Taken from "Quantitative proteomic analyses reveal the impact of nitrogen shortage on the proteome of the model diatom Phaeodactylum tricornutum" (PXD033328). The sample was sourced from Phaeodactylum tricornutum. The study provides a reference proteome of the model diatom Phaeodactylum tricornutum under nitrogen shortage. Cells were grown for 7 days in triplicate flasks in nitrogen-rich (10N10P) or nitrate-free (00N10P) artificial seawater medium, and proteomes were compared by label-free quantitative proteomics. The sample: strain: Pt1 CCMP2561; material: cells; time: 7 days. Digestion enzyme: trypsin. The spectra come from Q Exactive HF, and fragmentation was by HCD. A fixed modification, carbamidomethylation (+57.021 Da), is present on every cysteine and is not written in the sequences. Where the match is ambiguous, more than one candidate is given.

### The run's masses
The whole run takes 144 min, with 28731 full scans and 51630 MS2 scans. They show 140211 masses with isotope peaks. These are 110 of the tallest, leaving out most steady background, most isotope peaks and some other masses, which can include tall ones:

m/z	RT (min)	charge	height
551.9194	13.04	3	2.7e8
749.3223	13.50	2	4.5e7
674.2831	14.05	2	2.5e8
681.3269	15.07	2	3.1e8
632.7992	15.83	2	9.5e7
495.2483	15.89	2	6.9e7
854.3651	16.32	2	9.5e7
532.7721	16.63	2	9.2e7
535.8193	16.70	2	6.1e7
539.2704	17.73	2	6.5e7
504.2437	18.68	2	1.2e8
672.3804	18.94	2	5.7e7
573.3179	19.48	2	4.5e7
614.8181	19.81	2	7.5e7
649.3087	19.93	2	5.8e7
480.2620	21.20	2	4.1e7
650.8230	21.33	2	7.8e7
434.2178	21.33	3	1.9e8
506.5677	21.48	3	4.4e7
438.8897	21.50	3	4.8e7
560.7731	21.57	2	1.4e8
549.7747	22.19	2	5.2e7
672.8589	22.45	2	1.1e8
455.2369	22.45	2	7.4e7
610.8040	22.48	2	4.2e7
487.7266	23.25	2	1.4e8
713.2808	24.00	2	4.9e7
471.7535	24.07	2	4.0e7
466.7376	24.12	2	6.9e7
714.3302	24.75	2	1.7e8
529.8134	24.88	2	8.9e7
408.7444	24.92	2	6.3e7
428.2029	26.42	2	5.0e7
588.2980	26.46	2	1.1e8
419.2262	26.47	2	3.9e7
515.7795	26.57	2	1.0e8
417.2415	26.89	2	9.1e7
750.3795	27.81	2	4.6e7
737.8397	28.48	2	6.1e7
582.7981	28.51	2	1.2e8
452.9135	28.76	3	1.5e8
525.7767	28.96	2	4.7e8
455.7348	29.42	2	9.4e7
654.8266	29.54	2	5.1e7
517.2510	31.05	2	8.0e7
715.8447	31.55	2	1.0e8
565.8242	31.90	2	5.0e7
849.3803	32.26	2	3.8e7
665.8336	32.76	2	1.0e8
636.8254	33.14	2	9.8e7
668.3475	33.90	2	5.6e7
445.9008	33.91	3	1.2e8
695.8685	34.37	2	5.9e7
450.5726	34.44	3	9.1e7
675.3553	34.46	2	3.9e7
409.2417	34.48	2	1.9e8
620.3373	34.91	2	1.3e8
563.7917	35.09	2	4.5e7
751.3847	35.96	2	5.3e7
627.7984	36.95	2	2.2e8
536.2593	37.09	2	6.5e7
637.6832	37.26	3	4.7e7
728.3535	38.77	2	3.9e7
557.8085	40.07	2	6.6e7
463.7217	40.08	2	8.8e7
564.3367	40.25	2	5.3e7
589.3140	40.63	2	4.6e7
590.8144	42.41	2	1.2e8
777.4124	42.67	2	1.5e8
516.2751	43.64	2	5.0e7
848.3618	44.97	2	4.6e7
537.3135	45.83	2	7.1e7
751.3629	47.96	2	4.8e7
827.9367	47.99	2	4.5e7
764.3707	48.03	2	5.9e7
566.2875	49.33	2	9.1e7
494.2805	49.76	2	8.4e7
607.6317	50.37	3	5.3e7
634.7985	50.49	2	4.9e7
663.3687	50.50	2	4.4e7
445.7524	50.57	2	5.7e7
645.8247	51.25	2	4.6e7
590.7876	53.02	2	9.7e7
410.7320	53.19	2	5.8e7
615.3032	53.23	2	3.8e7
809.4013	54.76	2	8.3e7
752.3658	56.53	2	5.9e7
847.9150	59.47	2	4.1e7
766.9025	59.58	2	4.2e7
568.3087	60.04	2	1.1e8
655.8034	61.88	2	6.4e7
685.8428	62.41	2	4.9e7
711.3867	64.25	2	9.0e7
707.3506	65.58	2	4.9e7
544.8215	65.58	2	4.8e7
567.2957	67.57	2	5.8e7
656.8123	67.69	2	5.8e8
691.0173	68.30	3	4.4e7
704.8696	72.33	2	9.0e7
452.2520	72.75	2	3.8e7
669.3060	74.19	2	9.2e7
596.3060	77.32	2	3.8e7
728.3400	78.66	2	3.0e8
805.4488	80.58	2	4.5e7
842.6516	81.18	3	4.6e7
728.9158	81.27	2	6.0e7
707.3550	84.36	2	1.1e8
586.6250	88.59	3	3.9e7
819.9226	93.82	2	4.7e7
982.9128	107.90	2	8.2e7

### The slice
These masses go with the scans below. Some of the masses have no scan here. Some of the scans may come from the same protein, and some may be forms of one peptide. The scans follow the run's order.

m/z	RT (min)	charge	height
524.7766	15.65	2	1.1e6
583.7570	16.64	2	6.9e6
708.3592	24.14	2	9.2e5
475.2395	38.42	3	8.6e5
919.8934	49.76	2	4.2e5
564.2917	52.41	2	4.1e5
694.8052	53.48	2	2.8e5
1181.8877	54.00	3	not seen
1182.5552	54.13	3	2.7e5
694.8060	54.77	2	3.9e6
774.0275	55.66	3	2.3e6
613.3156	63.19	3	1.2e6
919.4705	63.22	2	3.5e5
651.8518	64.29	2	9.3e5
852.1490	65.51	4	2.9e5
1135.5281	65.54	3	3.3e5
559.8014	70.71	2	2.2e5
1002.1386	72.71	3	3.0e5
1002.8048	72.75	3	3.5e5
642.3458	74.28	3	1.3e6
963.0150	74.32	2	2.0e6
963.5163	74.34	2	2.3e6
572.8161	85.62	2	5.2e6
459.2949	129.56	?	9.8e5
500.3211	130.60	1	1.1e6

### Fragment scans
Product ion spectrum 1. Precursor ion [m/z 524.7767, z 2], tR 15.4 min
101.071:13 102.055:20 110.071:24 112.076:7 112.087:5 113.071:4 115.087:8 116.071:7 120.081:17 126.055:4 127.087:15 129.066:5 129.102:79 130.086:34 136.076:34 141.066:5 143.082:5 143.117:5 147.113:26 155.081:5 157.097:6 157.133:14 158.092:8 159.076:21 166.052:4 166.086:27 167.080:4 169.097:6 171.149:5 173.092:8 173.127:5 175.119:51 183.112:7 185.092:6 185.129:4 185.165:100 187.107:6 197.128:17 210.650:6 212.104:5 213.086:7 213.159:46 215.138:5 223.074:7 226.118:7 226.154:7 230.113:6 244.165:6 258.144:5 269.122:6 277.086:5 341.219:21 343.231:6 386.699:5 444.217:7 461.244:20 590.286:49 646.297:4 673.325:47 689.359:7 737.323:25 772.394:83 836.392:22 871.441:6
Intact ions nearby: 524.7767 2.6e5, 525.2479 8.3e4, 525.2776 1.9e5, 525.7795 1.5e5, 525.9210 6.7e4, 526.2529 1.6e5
Peptide matches:
#1 LVVM[Oxidation]ENTAR	very strong, 99%
Assignments:
y1: 175.119
y4: 461.244
y5: 590.286
y6: 737.323
y7: 836.392
b2: 213.159
y1-NH3: 158.092
y4-NH3: 444.217
y6-CH4SO: 673.325
y7-CH4SO: 772.394
a2: 185.165
Imm-E: 102.055
Imm-R-NH3: 112.087

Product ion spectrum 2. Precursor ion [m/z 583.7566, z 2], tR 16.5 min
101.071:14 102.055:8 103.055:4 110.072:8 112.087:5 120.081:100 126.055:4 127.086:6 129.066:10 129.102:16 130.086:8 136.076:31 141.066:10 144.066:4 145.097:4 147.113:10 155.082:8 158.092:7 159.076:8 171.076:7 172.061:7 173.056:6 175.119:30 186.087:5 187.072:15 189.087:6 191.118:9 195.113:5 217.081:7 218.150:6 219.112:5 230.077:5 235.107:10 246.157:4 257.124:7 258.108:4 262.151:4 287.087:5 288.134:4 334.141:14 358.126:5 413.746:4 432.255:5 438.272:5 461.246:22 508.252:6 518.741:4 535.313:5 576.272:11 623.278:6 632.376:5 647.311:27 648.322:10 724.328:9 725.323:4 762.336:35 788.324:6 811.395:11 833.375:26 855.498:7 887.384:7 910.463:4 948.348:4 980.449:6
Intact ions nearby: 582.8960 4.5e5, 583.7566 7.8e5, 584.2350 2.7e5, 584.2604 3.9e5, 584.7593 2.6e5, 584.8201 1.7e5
Peptide matches:
#1 ADFADADNTAR	very strong, 99%
Assignments:
y1: 175.119
y2: 246.157
y4: 461.246
y5: 576.272
y6: 647.311
y7: 762.336
y8: 833.375
y9: 980.449
b2: 187.072
b3: 334.141
y1-NH3: 158.092
a2: 159.076
internal FA-CO: 191.118
internal FA: 219.112
internal DN: 230.077
internal ADA: 258.108
Imm-R-NH3: 112.087
Imm-F: 120.081

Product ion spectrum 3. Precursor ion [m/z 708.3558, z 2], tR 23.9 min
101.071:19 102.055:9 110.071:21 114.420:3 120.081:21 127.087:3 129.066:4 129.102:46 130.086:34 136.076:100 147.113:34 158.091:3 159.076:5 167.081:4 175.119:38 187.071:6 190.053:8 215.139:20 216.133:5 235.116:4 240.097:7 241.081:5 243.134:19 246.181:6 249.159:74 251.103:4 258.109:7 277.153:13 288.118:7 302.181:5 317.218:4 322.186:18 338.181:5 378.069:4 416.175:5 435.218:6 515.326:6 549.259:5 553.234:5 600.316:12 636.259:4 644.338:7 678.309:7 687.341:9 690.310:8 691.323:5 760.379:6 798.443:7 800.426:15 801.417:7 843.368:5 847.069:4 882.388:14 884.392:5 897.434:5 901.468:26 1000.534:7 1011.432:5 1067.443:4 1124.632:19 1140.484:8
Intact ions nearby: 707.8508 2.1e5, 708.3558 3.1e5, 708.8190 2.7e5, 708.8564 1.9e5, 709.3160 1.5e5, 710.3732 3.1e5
Peptide matches:
#1 TGEQVTLSPEQAR	strong, 90%
Assignments:
y1: 175.119
y5: 600.316
y6: 687.341
y7: 800.426
y8: 901.468
y9: 1000.534
b2: 159.076
b3: 288.118
b4: 416.175
y1-NH3: 158.091
Imm-Q: 101.071
Imm-E: 102.055

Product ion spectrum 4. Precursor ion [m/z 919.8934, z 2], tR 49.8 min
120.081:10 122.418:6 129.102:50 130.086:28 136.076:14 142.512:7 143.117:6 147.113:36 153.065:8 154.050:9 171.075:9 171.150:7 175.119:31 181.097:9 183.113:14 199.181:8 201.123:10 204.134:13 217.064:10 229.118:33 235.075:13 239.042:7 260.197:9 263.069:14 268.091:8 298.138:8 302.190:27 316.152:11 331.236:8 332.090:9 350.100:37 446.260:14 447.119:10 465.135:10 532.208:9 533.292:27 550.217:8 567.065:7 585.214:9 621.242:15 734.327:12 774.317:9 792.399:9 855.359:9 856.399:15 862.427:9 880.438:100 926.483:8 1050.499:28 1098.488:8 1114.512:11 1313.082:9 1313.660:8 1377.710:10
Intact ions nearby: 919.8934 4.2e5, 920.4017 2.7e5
Peptide matches:
#1 IDSM[Oxidation]DFSM[Oxidation]PSYSDAIK	very strong, 99%
Assignments:
y1: 147.113
y2: 260.197
y3: 331.236
y4: 446.260
y5: 533.292
y8: 880.438
y10: 1114.512
b2: 229.118
b3: 316.152
y1-H2O: 129.102
y1-NH3: 130.086
y8-H2O: 862.427
b3-H2O: 298.138
a2: 201.123
internal DSM[Oxidation]-H2O: 332.090
internal DSM[Oxidation]: 350.100
internal PSYSD: 550.217
Imm-F: 120.081
Imm-Y: 136.076

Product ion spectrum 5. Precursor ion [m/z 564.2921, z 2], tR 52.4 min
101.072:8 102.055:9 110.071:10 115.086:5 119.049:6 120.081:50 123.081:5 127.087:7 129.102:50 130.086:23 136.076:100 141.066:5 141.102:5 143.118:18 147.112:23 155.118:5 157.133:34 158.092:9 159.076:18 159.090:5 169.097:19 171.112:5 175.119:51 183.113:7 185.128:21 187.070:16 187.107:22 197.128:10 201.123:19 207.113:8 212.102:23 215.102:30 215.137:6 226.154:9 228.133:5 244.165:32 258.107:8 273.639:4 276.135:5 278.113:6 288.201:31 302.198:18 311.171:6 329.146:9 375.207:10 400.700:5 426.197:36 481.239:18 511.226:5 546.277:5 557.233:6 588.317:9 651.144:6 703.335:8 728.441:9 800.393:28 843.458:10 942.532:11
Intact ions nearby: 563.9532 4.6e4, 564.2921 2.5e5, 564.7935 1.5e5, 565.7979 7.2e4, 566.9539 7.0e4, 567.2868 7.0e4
Peptide matches:
#1 VDIPNVDMPK	very strong, 99%
Assignments:
y1: 147.112
y2: 244.165
y3: 375.207
y6: 703.335
y7: 800.393
y7(2+): 400.700
b2: 215.102
y1-H2O: 129.102
y1-NH3: 130.086
y2-H2O: 226.154
a2: 187.107

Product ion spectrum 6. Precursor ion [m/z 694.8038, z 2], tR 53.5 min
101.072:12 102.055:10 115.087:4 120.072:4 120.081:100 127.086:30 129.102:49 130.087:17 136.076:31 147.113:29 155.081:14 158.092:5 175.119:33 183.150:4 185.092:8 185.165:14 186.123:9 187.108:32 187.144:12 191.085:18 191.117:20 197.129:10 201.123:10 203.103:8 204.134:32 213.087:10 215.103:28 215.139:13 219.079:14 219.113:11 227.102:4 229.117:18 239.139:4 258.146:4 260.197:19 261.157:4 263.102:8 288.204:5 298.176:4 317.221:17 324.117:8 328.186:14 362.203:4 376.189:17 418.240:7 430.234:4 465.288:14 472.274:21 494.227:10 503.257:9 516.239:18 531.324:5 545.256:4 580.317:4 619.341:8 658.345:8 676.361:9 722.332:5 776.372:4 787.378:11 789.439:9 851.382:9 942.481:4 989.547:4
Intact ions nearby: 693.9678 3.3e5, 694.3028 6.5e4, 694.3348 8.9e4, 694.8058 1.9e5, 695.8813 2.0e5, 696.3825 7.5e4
Peptide matches:
#1 M[Oxidation]ATDGYDFPDIK	strong, 90%
Assignments:
y1: 147.113
y2: 260.197
y4: 472.274
y5: 619.341
b2: 219.079
y1-H2O: 129.102
y1-NH3: 130.087
b2-CH4SO: 155.081
a2: 191.085
Imm-F: 120.081
Imm-Y: 136.076

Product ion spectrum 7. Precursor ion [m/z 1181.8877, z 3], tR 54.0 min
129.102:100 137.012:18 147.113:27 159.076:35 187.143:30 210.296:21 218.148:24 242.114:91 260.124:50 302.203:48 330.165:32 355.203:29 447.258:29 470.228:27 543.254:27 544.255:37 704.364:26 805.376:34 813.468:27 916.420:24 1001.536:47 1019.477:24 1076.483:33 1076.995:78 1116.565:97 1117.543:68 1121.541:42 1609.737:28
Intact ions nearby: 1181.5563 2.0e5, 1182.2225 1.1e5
Peptide matches:
#1 SATLDTSASSSSKPAPPSFNPFEDSSKDDAASAAAK with an M+1 precursor	moderate, 80%
#2 SATLDTSASSSSKPAPPSFN[Deamidated]PFEDSSKDDAASAAAK	very weak, 10%
Assignments for the first candidate:
y1: 147.113
y2: 218.148
y5: 447.258
y8: 704.364
y12: 1121.541
y16: 1609.737
y16(2+): 805.376
y21(2+): 1076.483
b2: 159.076
b3: 260.124
y1-H2O: 129.102
b3-H2O: 242.114
b4-H2O: 355.203
b5-H2O: 470.228
internal TLD: 330.165
internal PPSFN: 543.254
internal PPSFN iso1: 544.255

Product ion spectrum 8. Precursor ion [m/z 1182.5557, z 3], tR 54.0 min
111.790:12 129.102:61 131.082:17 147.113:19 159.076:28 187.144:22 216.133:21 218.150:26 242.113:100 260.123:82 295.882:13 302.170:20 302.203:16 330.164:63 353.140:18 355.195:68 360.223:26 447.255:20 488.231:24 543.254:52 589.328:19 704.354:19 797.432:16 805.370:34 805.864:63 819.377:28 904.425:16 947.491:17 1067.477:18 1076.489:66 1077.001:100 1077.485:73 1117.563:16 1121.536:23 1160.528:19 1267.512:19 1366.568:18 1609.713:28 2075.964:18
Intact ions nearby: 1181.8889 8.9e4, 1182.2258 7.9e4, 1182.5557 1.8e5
Peptide matches:
#1 SATLDTSASSSSKPAPPSFNPFEDSSKDDAASAAAK with an M+3 precursor	strong, 90%
Assignments:
y1: 147.113
y2: 218.150
y4: 360.223
y5: 447.255
y7: 589.328
y8: 704.354
y9: 819.377
y10: 947.491
y12: 1121.536
y16: 1609.713
y16(2+): 805.370
y21(2+): 1076.489
y23(2+): 1160.528
b2: 159.076
b3: 260.123
b5: 488.231
y1-H2O: 129.102
y21-H2O(2+): 1067.477
b3-H2O: 242.113
b4-H2O: 355.195
b12-H2O: 1077.485
a2: 131.082
internal SK: 216.133
internal TLD: 330.164
internal PPSFN: 543.254

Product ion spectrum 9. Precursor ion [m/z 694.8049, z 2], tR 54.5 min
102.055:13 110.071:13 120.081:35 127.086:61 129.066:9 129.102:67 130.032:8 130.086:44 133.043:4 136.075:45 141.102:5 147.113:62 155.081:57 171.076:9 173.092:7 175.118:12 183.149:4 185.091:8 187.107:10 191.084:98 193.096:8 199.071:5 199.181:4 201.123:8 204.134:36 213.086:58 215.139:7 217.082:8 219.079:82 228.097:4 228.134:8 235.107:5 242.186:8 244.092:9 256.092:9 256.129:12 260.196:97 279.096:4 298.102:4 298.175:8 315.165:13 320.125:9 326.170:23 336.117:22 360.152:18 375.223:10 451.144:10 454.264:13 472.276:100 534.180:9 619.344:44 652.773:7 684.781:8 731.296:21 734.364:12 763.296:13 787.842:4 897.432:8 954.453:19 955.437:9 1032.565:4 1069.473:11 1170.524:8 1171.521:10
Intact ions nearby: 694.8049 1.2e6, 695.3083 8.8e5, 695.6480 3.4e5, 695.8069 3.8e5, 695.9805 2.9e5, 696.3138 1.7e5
The same precursor as scan 6. Shared peaks include scan 6's b2, y1, y2, y4 and y5.
Peptide matches:
#1 M[Oxidation]ATDGYDFPDIK	very strong, 99%
Assignments:
y1: 147.113
y2: 260.196
y3: 375.223
y4: 472.276
y5: 619.344
y6: 734.364
y7: 897.432
y8: 954.453
y9: 1069.473
y10: 1170.524
b2: 219.079
b3: 320.125
y1-H2O: 129.102
y1-NH3: 130.086
y2-H2O: 242.186
y4-H2O: 454.264
b2-CH4SO: 155.081
b3-CH4SO: 256.129
a2: 191.084
internal AT: 173.092
internal PD-CO: 185.091
internal TD-H2O: 199.071
internal PD: 213.086
internal TD: 217.082
internal YD: 279.096
internal PDI: 326.170
internal DGY: 336.117
internal DFP: 360.152
internal DGYD: 451.144
Imm-F: 120.081
Imm-Y: 136.075
y10 iso1: 1171.521

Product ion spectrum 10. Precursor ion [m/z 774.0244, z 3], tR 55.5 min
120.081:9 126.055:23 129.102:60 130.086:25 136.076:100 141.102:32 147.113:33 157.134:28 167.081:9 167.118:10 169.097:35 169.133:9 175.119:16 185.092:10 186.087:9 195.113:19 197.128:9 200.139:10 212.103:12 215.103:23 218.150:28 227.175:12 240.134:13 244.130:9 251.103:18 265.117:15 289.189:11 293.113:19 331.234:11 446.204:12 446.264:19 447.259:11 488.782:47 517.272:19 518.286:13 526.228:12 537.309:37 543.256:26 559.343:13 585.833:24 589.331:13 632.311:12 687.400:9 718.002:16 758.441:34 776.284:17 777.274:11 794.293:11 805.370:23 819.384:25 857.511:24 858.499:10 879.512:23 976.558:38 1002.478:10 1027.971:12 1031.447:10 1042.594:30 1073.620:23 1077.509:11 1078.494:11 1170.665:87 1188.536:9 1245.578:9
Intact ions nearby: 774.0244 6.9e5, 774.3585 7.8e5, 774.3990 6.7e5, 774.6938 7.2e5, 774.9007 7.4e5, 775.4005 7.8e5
Peptide matches:
#1 PAPPSFNPFEDSSKDDAASAAAK	strong, 90%
Assignments:
y1: 147.113
y2: 218.150
y3: 289.189
y5: 447.259
y7: 589.331
y9: 819.384
y16(2+): 805.370
y20(2+): 1027.971
y21(3+): 718.002
b2: 169.097
y1-H2O: 129.102
y1-NH3: 130.086
y2-H2O: 200.139
a2: 141.102
internal PSFN: 446.204
internal PPSFN: 543.256
Imm-F: 120.081

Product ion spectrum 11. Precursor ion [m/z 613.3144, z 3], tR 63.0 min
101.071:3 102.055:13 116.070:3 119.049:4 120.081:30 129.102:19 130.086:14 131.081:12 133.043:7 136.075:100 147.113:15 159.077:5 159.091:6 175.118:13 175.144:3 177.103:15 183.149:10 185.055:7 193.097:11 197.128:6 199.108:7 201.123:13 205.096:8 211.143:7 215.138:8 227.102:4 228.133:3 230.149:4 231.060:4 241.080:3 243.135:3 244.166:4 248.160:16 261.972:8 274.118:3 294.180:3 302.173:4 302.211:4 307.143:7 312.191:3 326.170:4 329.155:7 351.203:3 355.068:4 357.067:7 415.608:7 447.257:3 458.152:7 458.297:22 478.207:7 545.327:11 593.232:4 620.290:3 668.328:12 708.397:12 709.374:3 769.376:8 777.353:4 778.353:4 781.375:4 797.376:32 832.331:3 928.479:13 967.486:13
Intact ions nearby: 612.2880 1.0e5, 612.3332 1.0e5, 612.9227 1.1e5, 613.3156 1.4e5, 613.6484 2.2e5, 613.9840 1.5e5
Peptide matches:
#1 DGRPIEELGYYSPITK	very strong, 99%
Assignments:
y1: 147.113
y2: 248.160
y4: 458.297
y5: 545.327
y6: 708.397
y8: 928.479
b3: 329.155
b6: 668.328
b7: 797.376
b9: 967.486
y1-H2O: 129.102
y1-NH3: 130.086
y2-H2O: 230.149
y2-NH3(2+): 116.070
b4-NH3(2+): 205.096
internal PI-CO: 183.149
internal IT-H2O: 197.128
internal PI: 211.143
internal IT: 215.138
internal IE: 243.135
internal PIT-H2O: 294.180
internal PIT: 312.191
Imm-E: 102.055
Imm-Y: 136.075

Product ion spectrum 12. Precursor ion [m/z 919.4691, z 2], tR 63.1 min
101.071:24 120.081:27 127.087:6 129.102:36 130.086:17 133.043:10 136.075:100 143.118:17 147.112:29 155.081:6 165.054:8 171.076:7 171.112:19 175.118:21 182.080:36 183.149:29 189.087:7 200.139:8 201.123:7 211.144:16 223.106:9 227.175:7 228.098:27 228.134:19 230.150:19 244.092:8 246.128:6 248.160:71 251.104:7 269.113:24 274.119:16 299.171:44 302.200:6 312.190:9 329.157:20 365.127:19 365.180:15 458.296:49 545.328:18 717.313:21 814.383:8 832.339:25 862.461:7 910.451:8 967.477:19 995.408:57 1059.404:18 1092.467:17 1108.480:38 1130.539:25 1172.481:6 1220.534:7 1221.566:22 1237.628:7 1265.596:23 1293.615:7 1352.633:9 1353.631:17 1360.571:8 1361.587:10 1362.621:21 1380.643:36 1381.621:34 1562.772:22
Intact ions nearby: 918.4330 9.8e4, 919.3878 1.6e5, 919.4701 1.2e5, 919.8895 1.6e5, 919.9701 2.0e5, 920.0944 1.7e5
Same neutral mass as scan 11, in a different charge state and at about the same time. Recurring here: that scan's b3, b9, y1, y2, y4 and y5.
Peptide matches:
#1 DGRPIEELGYYSPITK	very strong, 99%
Assignments:
y1: 147.112
y2: 248.160
y4: 458.296
y5: 545.328
b3: 329.157
b8: 910.451
b9: 967.477
b10: 1130.539
b11: 1293.615
b12: 1380.643
y1-H2O: 129.102
y1-NH3: 130.086
y2-H2O: 230.150
b12-H2O: 1362.621
internal PIT: 312.190
Imm-Y: 136.075

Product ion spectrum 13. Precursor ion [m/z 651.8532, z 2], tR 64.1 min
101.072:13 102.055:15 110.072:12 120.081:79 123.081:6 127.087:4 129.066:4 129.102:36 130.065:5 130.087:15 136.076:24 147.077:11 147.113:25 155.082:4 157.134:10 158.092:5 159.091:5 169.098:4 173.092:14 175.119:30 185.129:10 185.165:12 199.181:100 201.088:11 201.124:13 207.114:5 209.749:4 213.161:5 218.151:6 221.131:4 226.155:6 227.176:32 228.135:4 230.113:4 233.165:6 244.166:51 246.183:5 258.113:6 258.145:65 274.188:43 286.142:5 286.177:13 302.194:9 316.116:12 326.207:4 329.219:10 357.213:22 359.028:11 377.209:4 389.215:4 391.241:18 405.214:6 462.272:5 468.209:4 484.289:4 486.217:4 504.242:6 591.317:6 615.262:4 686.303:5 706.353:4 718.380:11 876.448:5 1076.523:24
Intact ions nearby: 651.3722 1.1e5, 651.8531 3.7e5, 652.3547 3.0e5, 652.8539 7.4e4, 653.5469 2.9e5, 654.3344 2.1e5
Peptide matches:
#1 IIAEGLDEAFPK	very strong, 99%
Assignments:
y1: 147.113
y2: 244.166
y4: 462.272
y5: 591.317
y8: 876.448
y10: 1076.523
b2: 227.176
y1-H2O: 129.102
y1-NH3: 130.087
y2-H2O: 226.155
a2: 199.181
internal GLD: 286.142
internal DEA: 316.116
Imm-E: 102.055
Imm-F: 120.081

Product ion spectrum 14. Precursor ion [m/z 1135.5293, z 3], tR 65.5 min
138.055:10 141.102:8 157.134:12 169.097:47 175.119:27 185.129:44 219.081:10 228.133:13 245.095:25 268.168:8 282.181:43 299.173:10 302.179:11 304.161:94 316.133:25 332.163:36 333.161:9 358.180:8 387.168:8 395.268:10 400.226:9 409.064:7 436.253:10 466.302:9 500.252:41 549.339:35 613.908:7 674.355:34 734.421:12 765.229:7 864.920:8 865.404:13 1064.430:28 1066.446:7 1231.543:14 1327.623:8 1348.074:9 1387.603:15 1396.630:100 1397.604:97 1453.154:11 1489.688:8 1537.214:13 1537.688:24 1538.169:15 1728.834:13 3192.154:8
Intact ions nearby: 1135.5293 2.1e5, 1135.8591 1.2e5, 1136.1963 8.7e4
Peptide matches:
#1 IAM[Oxidation]PALPSFGGGGGASSSDNPSSPLESQDVRDER	strong, 90%
Assignments:
y1: 175.119
y2: 304.161
y5: 674.355
y15: 1728.834
y15(2+): 864.920
y27(2+): 1348.074
y28(2+): 1396.630
y29(2+): 1453.154
y31(2+): 1537.214
b2: 185.129
b3: 332.163
b5: 500.252
y28-H2O(2+): 1387.603
b3-CH4SO: 268.168
b5-CH4SO: 436.253
b6-CH4SO: 549.339
a2: 157.134
internal PA-CO: 141.102
internal PA: 169.097
internal AM[Oxidation]: 219.081
internal M[Oxidation]P: 245.095
internal PAL: 282.181
internal AM[Oxidation]P: 316.133
internal AM[Oxidation]PA: 387.168

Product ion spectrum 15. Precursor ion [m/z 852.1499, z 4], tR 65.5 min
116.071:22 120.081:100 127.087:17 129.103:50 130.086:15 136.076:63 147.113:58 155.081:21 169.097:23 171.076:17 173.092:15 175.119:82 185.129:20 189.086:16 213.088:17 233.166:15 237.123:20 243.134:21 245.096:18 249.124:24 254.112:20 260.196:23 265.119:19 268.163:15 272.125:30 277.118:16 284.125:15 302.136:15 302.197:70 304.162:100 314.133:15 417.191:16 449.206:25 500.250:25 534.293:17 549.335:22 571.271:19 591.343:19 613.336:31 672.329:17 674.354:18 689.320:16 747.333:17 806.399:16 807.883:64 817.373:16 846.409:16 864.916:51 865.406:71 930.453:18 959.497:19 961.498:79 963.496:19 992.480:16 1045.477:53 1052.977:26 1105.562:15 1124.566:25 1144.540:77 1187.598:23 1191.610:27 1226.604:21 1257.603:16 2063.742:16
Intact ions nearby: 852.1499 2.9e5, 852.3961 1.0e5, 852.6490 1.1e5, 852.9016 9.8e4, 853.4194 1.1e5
Peptide matches:
#1 IAM[Oxidation]PALPSFGGGGGASSSDNPSSPLESQDVRDER with an M+1 precursor	strong, 90%
Assignments:
y1: 175.119
y2: 304.162
y5: 674.354
y11(2+): 672.329
y14(2+): 807.883
y15(2+): 864.916
y19(2+): 1052.977
b2: 185.129
b5: 500.250
b6: 613.336
b3-CH4SO: 268.163
internal PSS-H2O: 254.112
internal PSS: 272.125
Imm-F: 120.081

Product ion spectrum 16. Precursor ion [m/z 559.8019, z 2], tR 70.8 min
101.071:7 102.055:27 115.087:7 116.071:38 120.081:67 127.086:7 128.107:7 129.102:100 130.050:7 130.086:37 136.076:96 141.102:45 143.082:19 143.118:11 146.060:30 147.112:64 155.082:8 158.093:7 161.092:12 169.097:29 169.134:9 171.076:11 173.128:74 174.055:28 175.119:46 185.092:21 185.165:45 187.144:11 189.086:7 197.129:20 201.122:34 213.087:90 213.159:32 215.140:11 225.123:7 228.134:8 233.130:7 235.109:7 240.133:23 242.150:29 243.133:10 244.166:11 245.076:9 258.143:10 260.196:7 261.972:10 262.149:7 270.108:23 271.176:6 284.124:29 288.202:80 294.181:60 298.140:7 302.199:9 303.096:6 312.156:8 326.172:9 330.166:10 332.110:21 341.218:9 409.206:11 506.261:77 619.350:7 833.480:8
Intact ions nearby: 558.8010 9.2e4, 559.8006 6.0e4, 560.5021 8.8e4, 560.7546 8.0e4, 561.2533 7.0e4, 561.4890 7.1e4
Peptide matches:
#1 APDITIPDFK with an M+2 precursor	very strong, 99%
Assignments:
y1: 147.112
y2: 294.181
y3: 409.206
y4: 506.261
y5: 619.350
y7: 833.480
b2: 169.097
b3: 284.124
y1-H2O: 129.102
y1-NH3: 130.086
a2: 141.102
internal DIT-H2O: 312.156
internal PDI: 326.172
internal DIT: 330.166
Imm-F: 120.081

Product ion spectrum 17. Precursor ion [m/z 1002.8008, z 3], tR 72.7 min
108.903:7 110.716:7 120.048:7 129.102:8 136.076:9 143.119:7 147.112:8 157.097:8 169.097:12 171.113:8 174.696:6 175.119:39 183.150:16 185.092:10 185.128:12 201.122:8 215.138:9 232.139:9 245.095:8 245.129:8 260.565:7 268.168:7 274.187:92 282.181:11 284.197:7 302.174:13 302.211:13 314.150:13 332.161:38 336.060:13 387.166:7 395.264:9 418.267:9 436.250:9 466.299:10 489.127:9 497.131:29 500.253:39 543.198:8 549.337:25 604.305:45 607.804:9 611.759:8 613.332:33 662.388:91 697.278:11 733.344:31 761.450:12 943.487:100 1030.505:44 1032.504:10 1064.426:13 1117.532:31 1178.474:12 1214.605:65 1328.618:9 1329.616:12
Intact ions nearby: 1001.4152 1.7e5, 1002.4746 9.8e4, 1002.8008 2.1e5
Peptide matches:
#1 IAM[Oxidation]PALPSFGGGGGASSSDN[Deamidated]PSSPLESQDVR with an M+1 precursor	moderate, 80%
#2 IAM[Oxidation]PALPSFGGGGGASSSDNPSSPLESQDVR with an M+2 precursor	very weak, 10%
Assignments for the first candidate:
y1: 175.119
y2: 274.187
y5: 604.305
y6: 733.344
y8: 943.487
y9: 1030.505
y10: 1117.532
y11: 1214.605
y11(2+): 607.804
y12: 1329.616
b2: 185.128
b3: 332.161
b5: 500.253
b6: 613.332
y28-H2O(2+): 1328.618
b3-H2O: 314.150
b6-CH4SO: 549.337
internal PS-CO: 157.097
internal PA: 169.097
internal PS: 185.092
internal M[Oxidation]P: 245.095
internal PAL: 282.181
internal AM[Oxidation]PA: 387.166

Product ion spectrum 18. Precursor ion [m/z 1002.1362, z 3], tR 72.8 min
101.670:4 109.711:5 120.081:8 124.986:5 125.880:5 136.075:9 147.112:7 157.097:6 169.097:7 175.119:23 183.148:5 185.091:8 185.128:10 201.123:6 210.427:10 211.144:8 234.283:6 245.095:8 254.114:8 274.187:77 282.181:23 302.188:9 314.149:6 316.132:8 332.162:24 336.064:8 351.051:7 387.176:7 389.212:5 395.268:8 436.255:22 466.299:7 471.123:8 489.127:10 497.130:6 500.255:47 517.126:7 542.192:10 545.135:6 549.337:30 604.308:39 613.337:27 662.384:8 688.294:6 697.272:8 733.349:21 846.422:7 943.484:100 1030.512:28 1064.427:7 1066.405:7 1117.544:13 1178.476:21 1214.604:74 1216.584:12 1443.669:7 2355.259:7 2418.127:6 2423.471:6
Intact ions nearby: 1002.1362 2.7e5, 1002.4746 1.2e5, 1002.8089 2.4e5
Relative to scan 14, this peptide measures about 400.18 Da lighter. Recurring here: that scan's b2, b3, b5 and y1.
Peptide matches:
#1 IAM[Oxidation]PALPSFGGGGGASSSDNPSSPLESQDVR	very strong, 99%
Assignments:
y1: 175.119
y2: 274.187
y3: 389.212
y5: 604.308
y6: 733.349
y7: 846.422
y8: 943.484
y9: 1030.512
y10: 1117.544
y11: 1214.604
y13: 1443.669
b2: 185.128
b3: 332.162
b5: 500.255
b6: 613.337
b3-H2O: 314.149
b5-CH4SO: 436.255
b6-CH4SO: 549.337
internal PS-CO: 157.097
internal PA: 169.097
internal LP-CO: 183.148
internal PS: 185.091
internal LP: 211.144
internal M[Oxidation]P: 245.095
internal PAL: 282.181
internal AM[Oxidation]P: 316.132
Imm-F: 120.081

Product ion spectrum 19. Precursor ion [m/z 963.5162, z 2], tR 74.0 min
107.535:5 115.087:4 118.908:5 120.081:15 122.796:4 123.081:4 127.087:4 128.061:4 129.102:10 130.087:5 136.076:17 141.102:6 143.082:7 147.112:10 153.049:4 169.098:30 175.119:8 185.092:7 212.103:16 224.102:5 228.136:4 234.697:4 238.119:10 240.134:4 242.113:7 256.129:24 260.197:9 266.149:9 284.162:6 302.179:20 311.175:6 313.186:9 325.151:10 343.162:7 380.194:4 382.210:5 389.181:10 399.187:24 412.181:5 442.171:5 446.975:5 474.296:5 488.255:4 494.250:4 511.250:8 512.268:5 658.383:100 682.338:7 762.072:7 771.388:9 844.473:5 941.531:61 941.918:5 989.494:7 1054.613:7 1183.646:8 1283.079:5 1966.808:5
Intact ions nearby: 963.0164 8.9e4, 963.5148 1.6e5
Peptide matches:
#1 AAAPASSSVELPSVPSVDLK with an M+1 precursor	very strong, 98%
Assignments:
y1: 147.112
y2: 260.197
y4: 474.296
y6: 658.383
y8: 844.473
y9: 941.531
y10: 1054.613
y11: 1183.646
b2: 143.082
b4: 311.175
b5: 382.210
y1-H2O: 129.102
y1-NH3: 130.087
a2: 115.087
internal PAS-H2O: 238.119
internal AAP: 240.134
internal PAS: 256.129
internal PSV-H2O: 266.149
internal PSV: 284.162
internal PASS: 343.162
internal PSVD: 399.187

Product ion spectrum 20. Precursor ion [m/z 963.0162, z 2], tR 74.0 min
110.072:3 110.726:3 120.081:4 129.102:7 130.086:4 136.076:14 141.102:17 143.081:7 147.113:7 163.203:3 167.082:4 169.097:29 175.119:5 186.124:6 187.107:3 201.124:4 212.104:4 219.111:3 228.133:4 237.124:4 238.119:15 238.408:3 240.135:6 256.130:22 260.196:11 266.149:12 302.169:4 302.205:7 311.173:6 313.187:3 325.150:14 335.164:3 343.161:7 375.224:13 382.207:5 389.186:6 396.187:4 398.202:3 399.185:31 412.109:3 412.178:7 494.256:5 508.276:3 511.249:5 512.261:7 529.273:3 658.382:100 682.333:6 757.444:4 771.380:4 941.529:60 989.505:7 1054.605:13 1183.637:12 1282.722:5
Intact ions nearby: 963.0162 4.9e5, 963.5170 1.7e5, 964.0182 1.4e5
Peptide matches:
#1 AAAPASSSVELPSVPSVDLK	very strong, 99%
Assignments:
y1: 147.113
y2: 260.196
y3: 375.224
y6: 658.382
y7: 757.444
y9: 941.529
y10: 1054.605
y11: 1183.637
y12: 1282.722
b2: 143.081
b4: 311.173
b5: 382.207
y1-H2O: 129.102
y1-NH3: 130.086
a3: 186.124
internal AP-CO: 141.102
internal AP: 169.097
internal SV: 187.107
internal PAS-H2O: 238.119
internal AAP: 240.135
internal PAS: 256.130
internal PASS: 343.161
internal PSVD: 399.185

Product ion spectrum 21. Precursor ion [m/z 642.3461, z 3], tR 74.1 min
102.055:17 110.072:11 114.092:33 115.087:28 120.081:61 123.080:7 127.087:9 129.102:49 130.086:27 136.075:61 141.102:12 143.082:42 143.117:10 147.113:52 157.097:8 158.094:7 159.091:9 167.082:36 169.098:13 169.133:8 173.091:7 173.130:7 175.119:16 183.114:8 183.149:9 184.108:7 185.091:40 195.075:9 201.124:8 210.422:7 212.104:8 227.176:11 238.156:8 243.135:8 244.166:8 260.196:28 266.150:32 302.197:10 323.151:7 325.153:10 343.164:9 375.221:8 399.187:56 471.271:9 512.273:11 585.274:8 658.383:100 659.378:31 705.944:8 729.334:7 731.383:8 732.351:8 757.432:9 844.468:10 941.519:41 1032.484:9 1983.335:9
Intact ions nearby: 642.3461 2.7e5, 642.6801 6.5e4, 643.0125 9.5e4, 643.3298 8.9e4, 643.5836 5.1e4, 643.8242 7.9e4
Same neutral mass as scan 20, at another charge and at about the same time. Recurring here: that scan's b2, y1, y2, y3, y6, y7 and y9.
Peptide matches:
#1 AAAPASSSVELPSVPSVDLK	strong, 90%
Assignments:
y1: 147.113
y2: 260.196
y3: 375.221
y6: 658.383
y7: 757.432
y8: 844.468
y9: 941.519
y9(2+): 471.271
b2: 143.082
y1-H2O: 129.102
y1-NH3: 130.086
a2: 115.087
internal PSVD: 399.187
internal PSVDL: 512.273
Imm-E: 102.055

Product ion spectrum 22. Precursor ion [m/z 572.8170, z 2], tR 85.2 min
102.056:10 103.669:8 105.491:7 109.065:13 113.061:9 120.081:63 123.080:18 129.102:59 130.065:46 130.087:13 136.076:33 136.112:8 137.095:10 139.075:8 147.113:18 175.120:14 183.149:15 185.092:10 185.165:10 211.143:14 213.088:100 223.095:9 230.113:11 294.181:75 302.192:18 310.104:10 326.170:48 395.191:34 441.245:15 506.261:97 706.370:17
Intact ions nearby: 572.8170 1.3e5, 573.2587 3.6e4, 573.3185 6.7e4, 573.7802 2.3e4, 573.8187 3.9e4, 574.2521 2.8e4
Peptide matches:
#1 LPDISIPDFK	very strong, 99%
Assignments:
y1: 147.113
y2: 294.181
y4: 506.261
y6: 706.370
b2: 211.143
b3: 326.170
y1-H2O: 129.102
y1-NH3: 130.087
a2: 183.149
internal PD-CO: 185.092
internal PD: 213.088
Imm-F: 120.081

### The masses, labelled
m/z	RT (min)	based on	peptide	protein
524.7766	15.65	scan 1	LVVM[Oxidation]ENTAR	rps16
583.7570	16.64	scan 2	ADFADADNTAR	Uncharacterized protein (B7GCG4)
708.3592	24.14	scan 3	TGEQVTLSPEQAR	Peptidyl-prolyl cis-trans isomerase (B7G3B3)
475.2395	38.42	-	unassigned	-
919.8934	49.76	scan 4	IDSM[Oxidation]DFSM[Oxidation]PSYSDAIK	Uncharacterized protein (B7GCG4)
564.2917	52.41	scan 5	VDIPNVDMPK	Uncharacterized protein (B7GCG4)
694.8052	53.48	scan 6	M[Oxidation]ATDGYDFPDIK	Uncharacterized protein (B7GCG4)
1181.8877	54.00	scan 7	SATLDTSASSSSKPAPPSFNPFEDSSKDDAASAAAK with an M+1 precursor (uncertain)	Uncharacterized protein (B7GCG4)
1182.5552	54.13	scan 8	SATLDTSASSSSKPAPPSFNPFEDSSKDDAASAAAK with an M+3 precursor	Uncharacterized protein (B7GCG4)
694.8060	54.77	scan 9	M[Oxidation]ATDGYDFPDIK	Uncharacterized protein (B7GCG4)
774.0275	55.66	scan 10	PAPPSFNPFEDSSKDDAASAAAK	Uncharacterized protein (B7GCG4)
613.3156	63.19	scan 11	DGRPIEELGYYSPITK	rps16
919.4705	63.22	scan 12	DGRPIEELGYYSPITK	rps16
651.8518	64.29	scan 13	IIAEGLDEAFPK	Peptidyl-prolyl cis-trans isomerase (B7G3B3)
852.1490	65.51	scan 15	IAM[Oxidation]PALPSFGGGGGASSSDNPSSPLESQDVRDER with an M+1 precursor	Uncharacterized protein (B7GCG4)
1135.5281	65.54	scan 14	IAM[Oxidation]PALPSFGGGGGASSSDNPSSPLESQDVRDER	Uncharacterized protein (B7GCG4)
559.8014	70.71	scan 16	APDITIPDFK with an M+2 precursor	Uncharacterized protein (B7GCG4)
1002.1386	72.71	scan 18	IAM[Oxidation]PALPSFGGGGGASSSDNPSSPLESQDVR	Uncharacterized protein (B7GCG4)
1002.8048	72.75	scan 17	IAM[Oxidation]PALPSFGGGGGASSSDN[Deamidated]PSSPLESQDVR with an M+1 precursor (uncertain)	Uncharacterized protein (B7GCG4)
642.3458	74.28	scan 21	AAAPASSSVELPSVPSVDLK	Uncharacterized protein (B7GCG4)
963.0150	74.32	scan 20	AAAPASSSVELPSVPSVDLK	Uncharacterized protein (B7GCG4)
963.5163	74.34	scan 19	AAAPASSSVELPSVPSVDLK with an M+1 precursor	Uncharacterized protein (B7GCG4)
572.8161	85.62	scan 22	LPDISIPDFK	Uncharacterized protein (B7GCG4)
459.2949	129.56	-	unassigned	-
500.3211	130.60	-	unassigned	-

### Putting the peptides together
- Scans 1, 11 and 12: 2 peptides of Small ribosomal subunit protein bS16c (rps16, Q5D704). These scans cover residues 19-27 and 29-44 of its 78 residues.
- Scans 2, 4, 5, 6, 7, 8, 9, 10, 14, 15, 16, 17, 18, 19, 20, 21 and 22: 11 peptides of Uncharacterized protein (PHATRDRAFT_49964, B7GCG4). These scans cover residues 104-155, 210-249, 266-277, 281-324 and 330-340 of its 387 residues.
- Scans 3 and 13: 2 peptides of Peptidyl-prolyl cis-trans isomerase (PHATRDRAFT_28730, B7G3B3). These scans cover residues 24-36 and 46-57 of its 115 residues.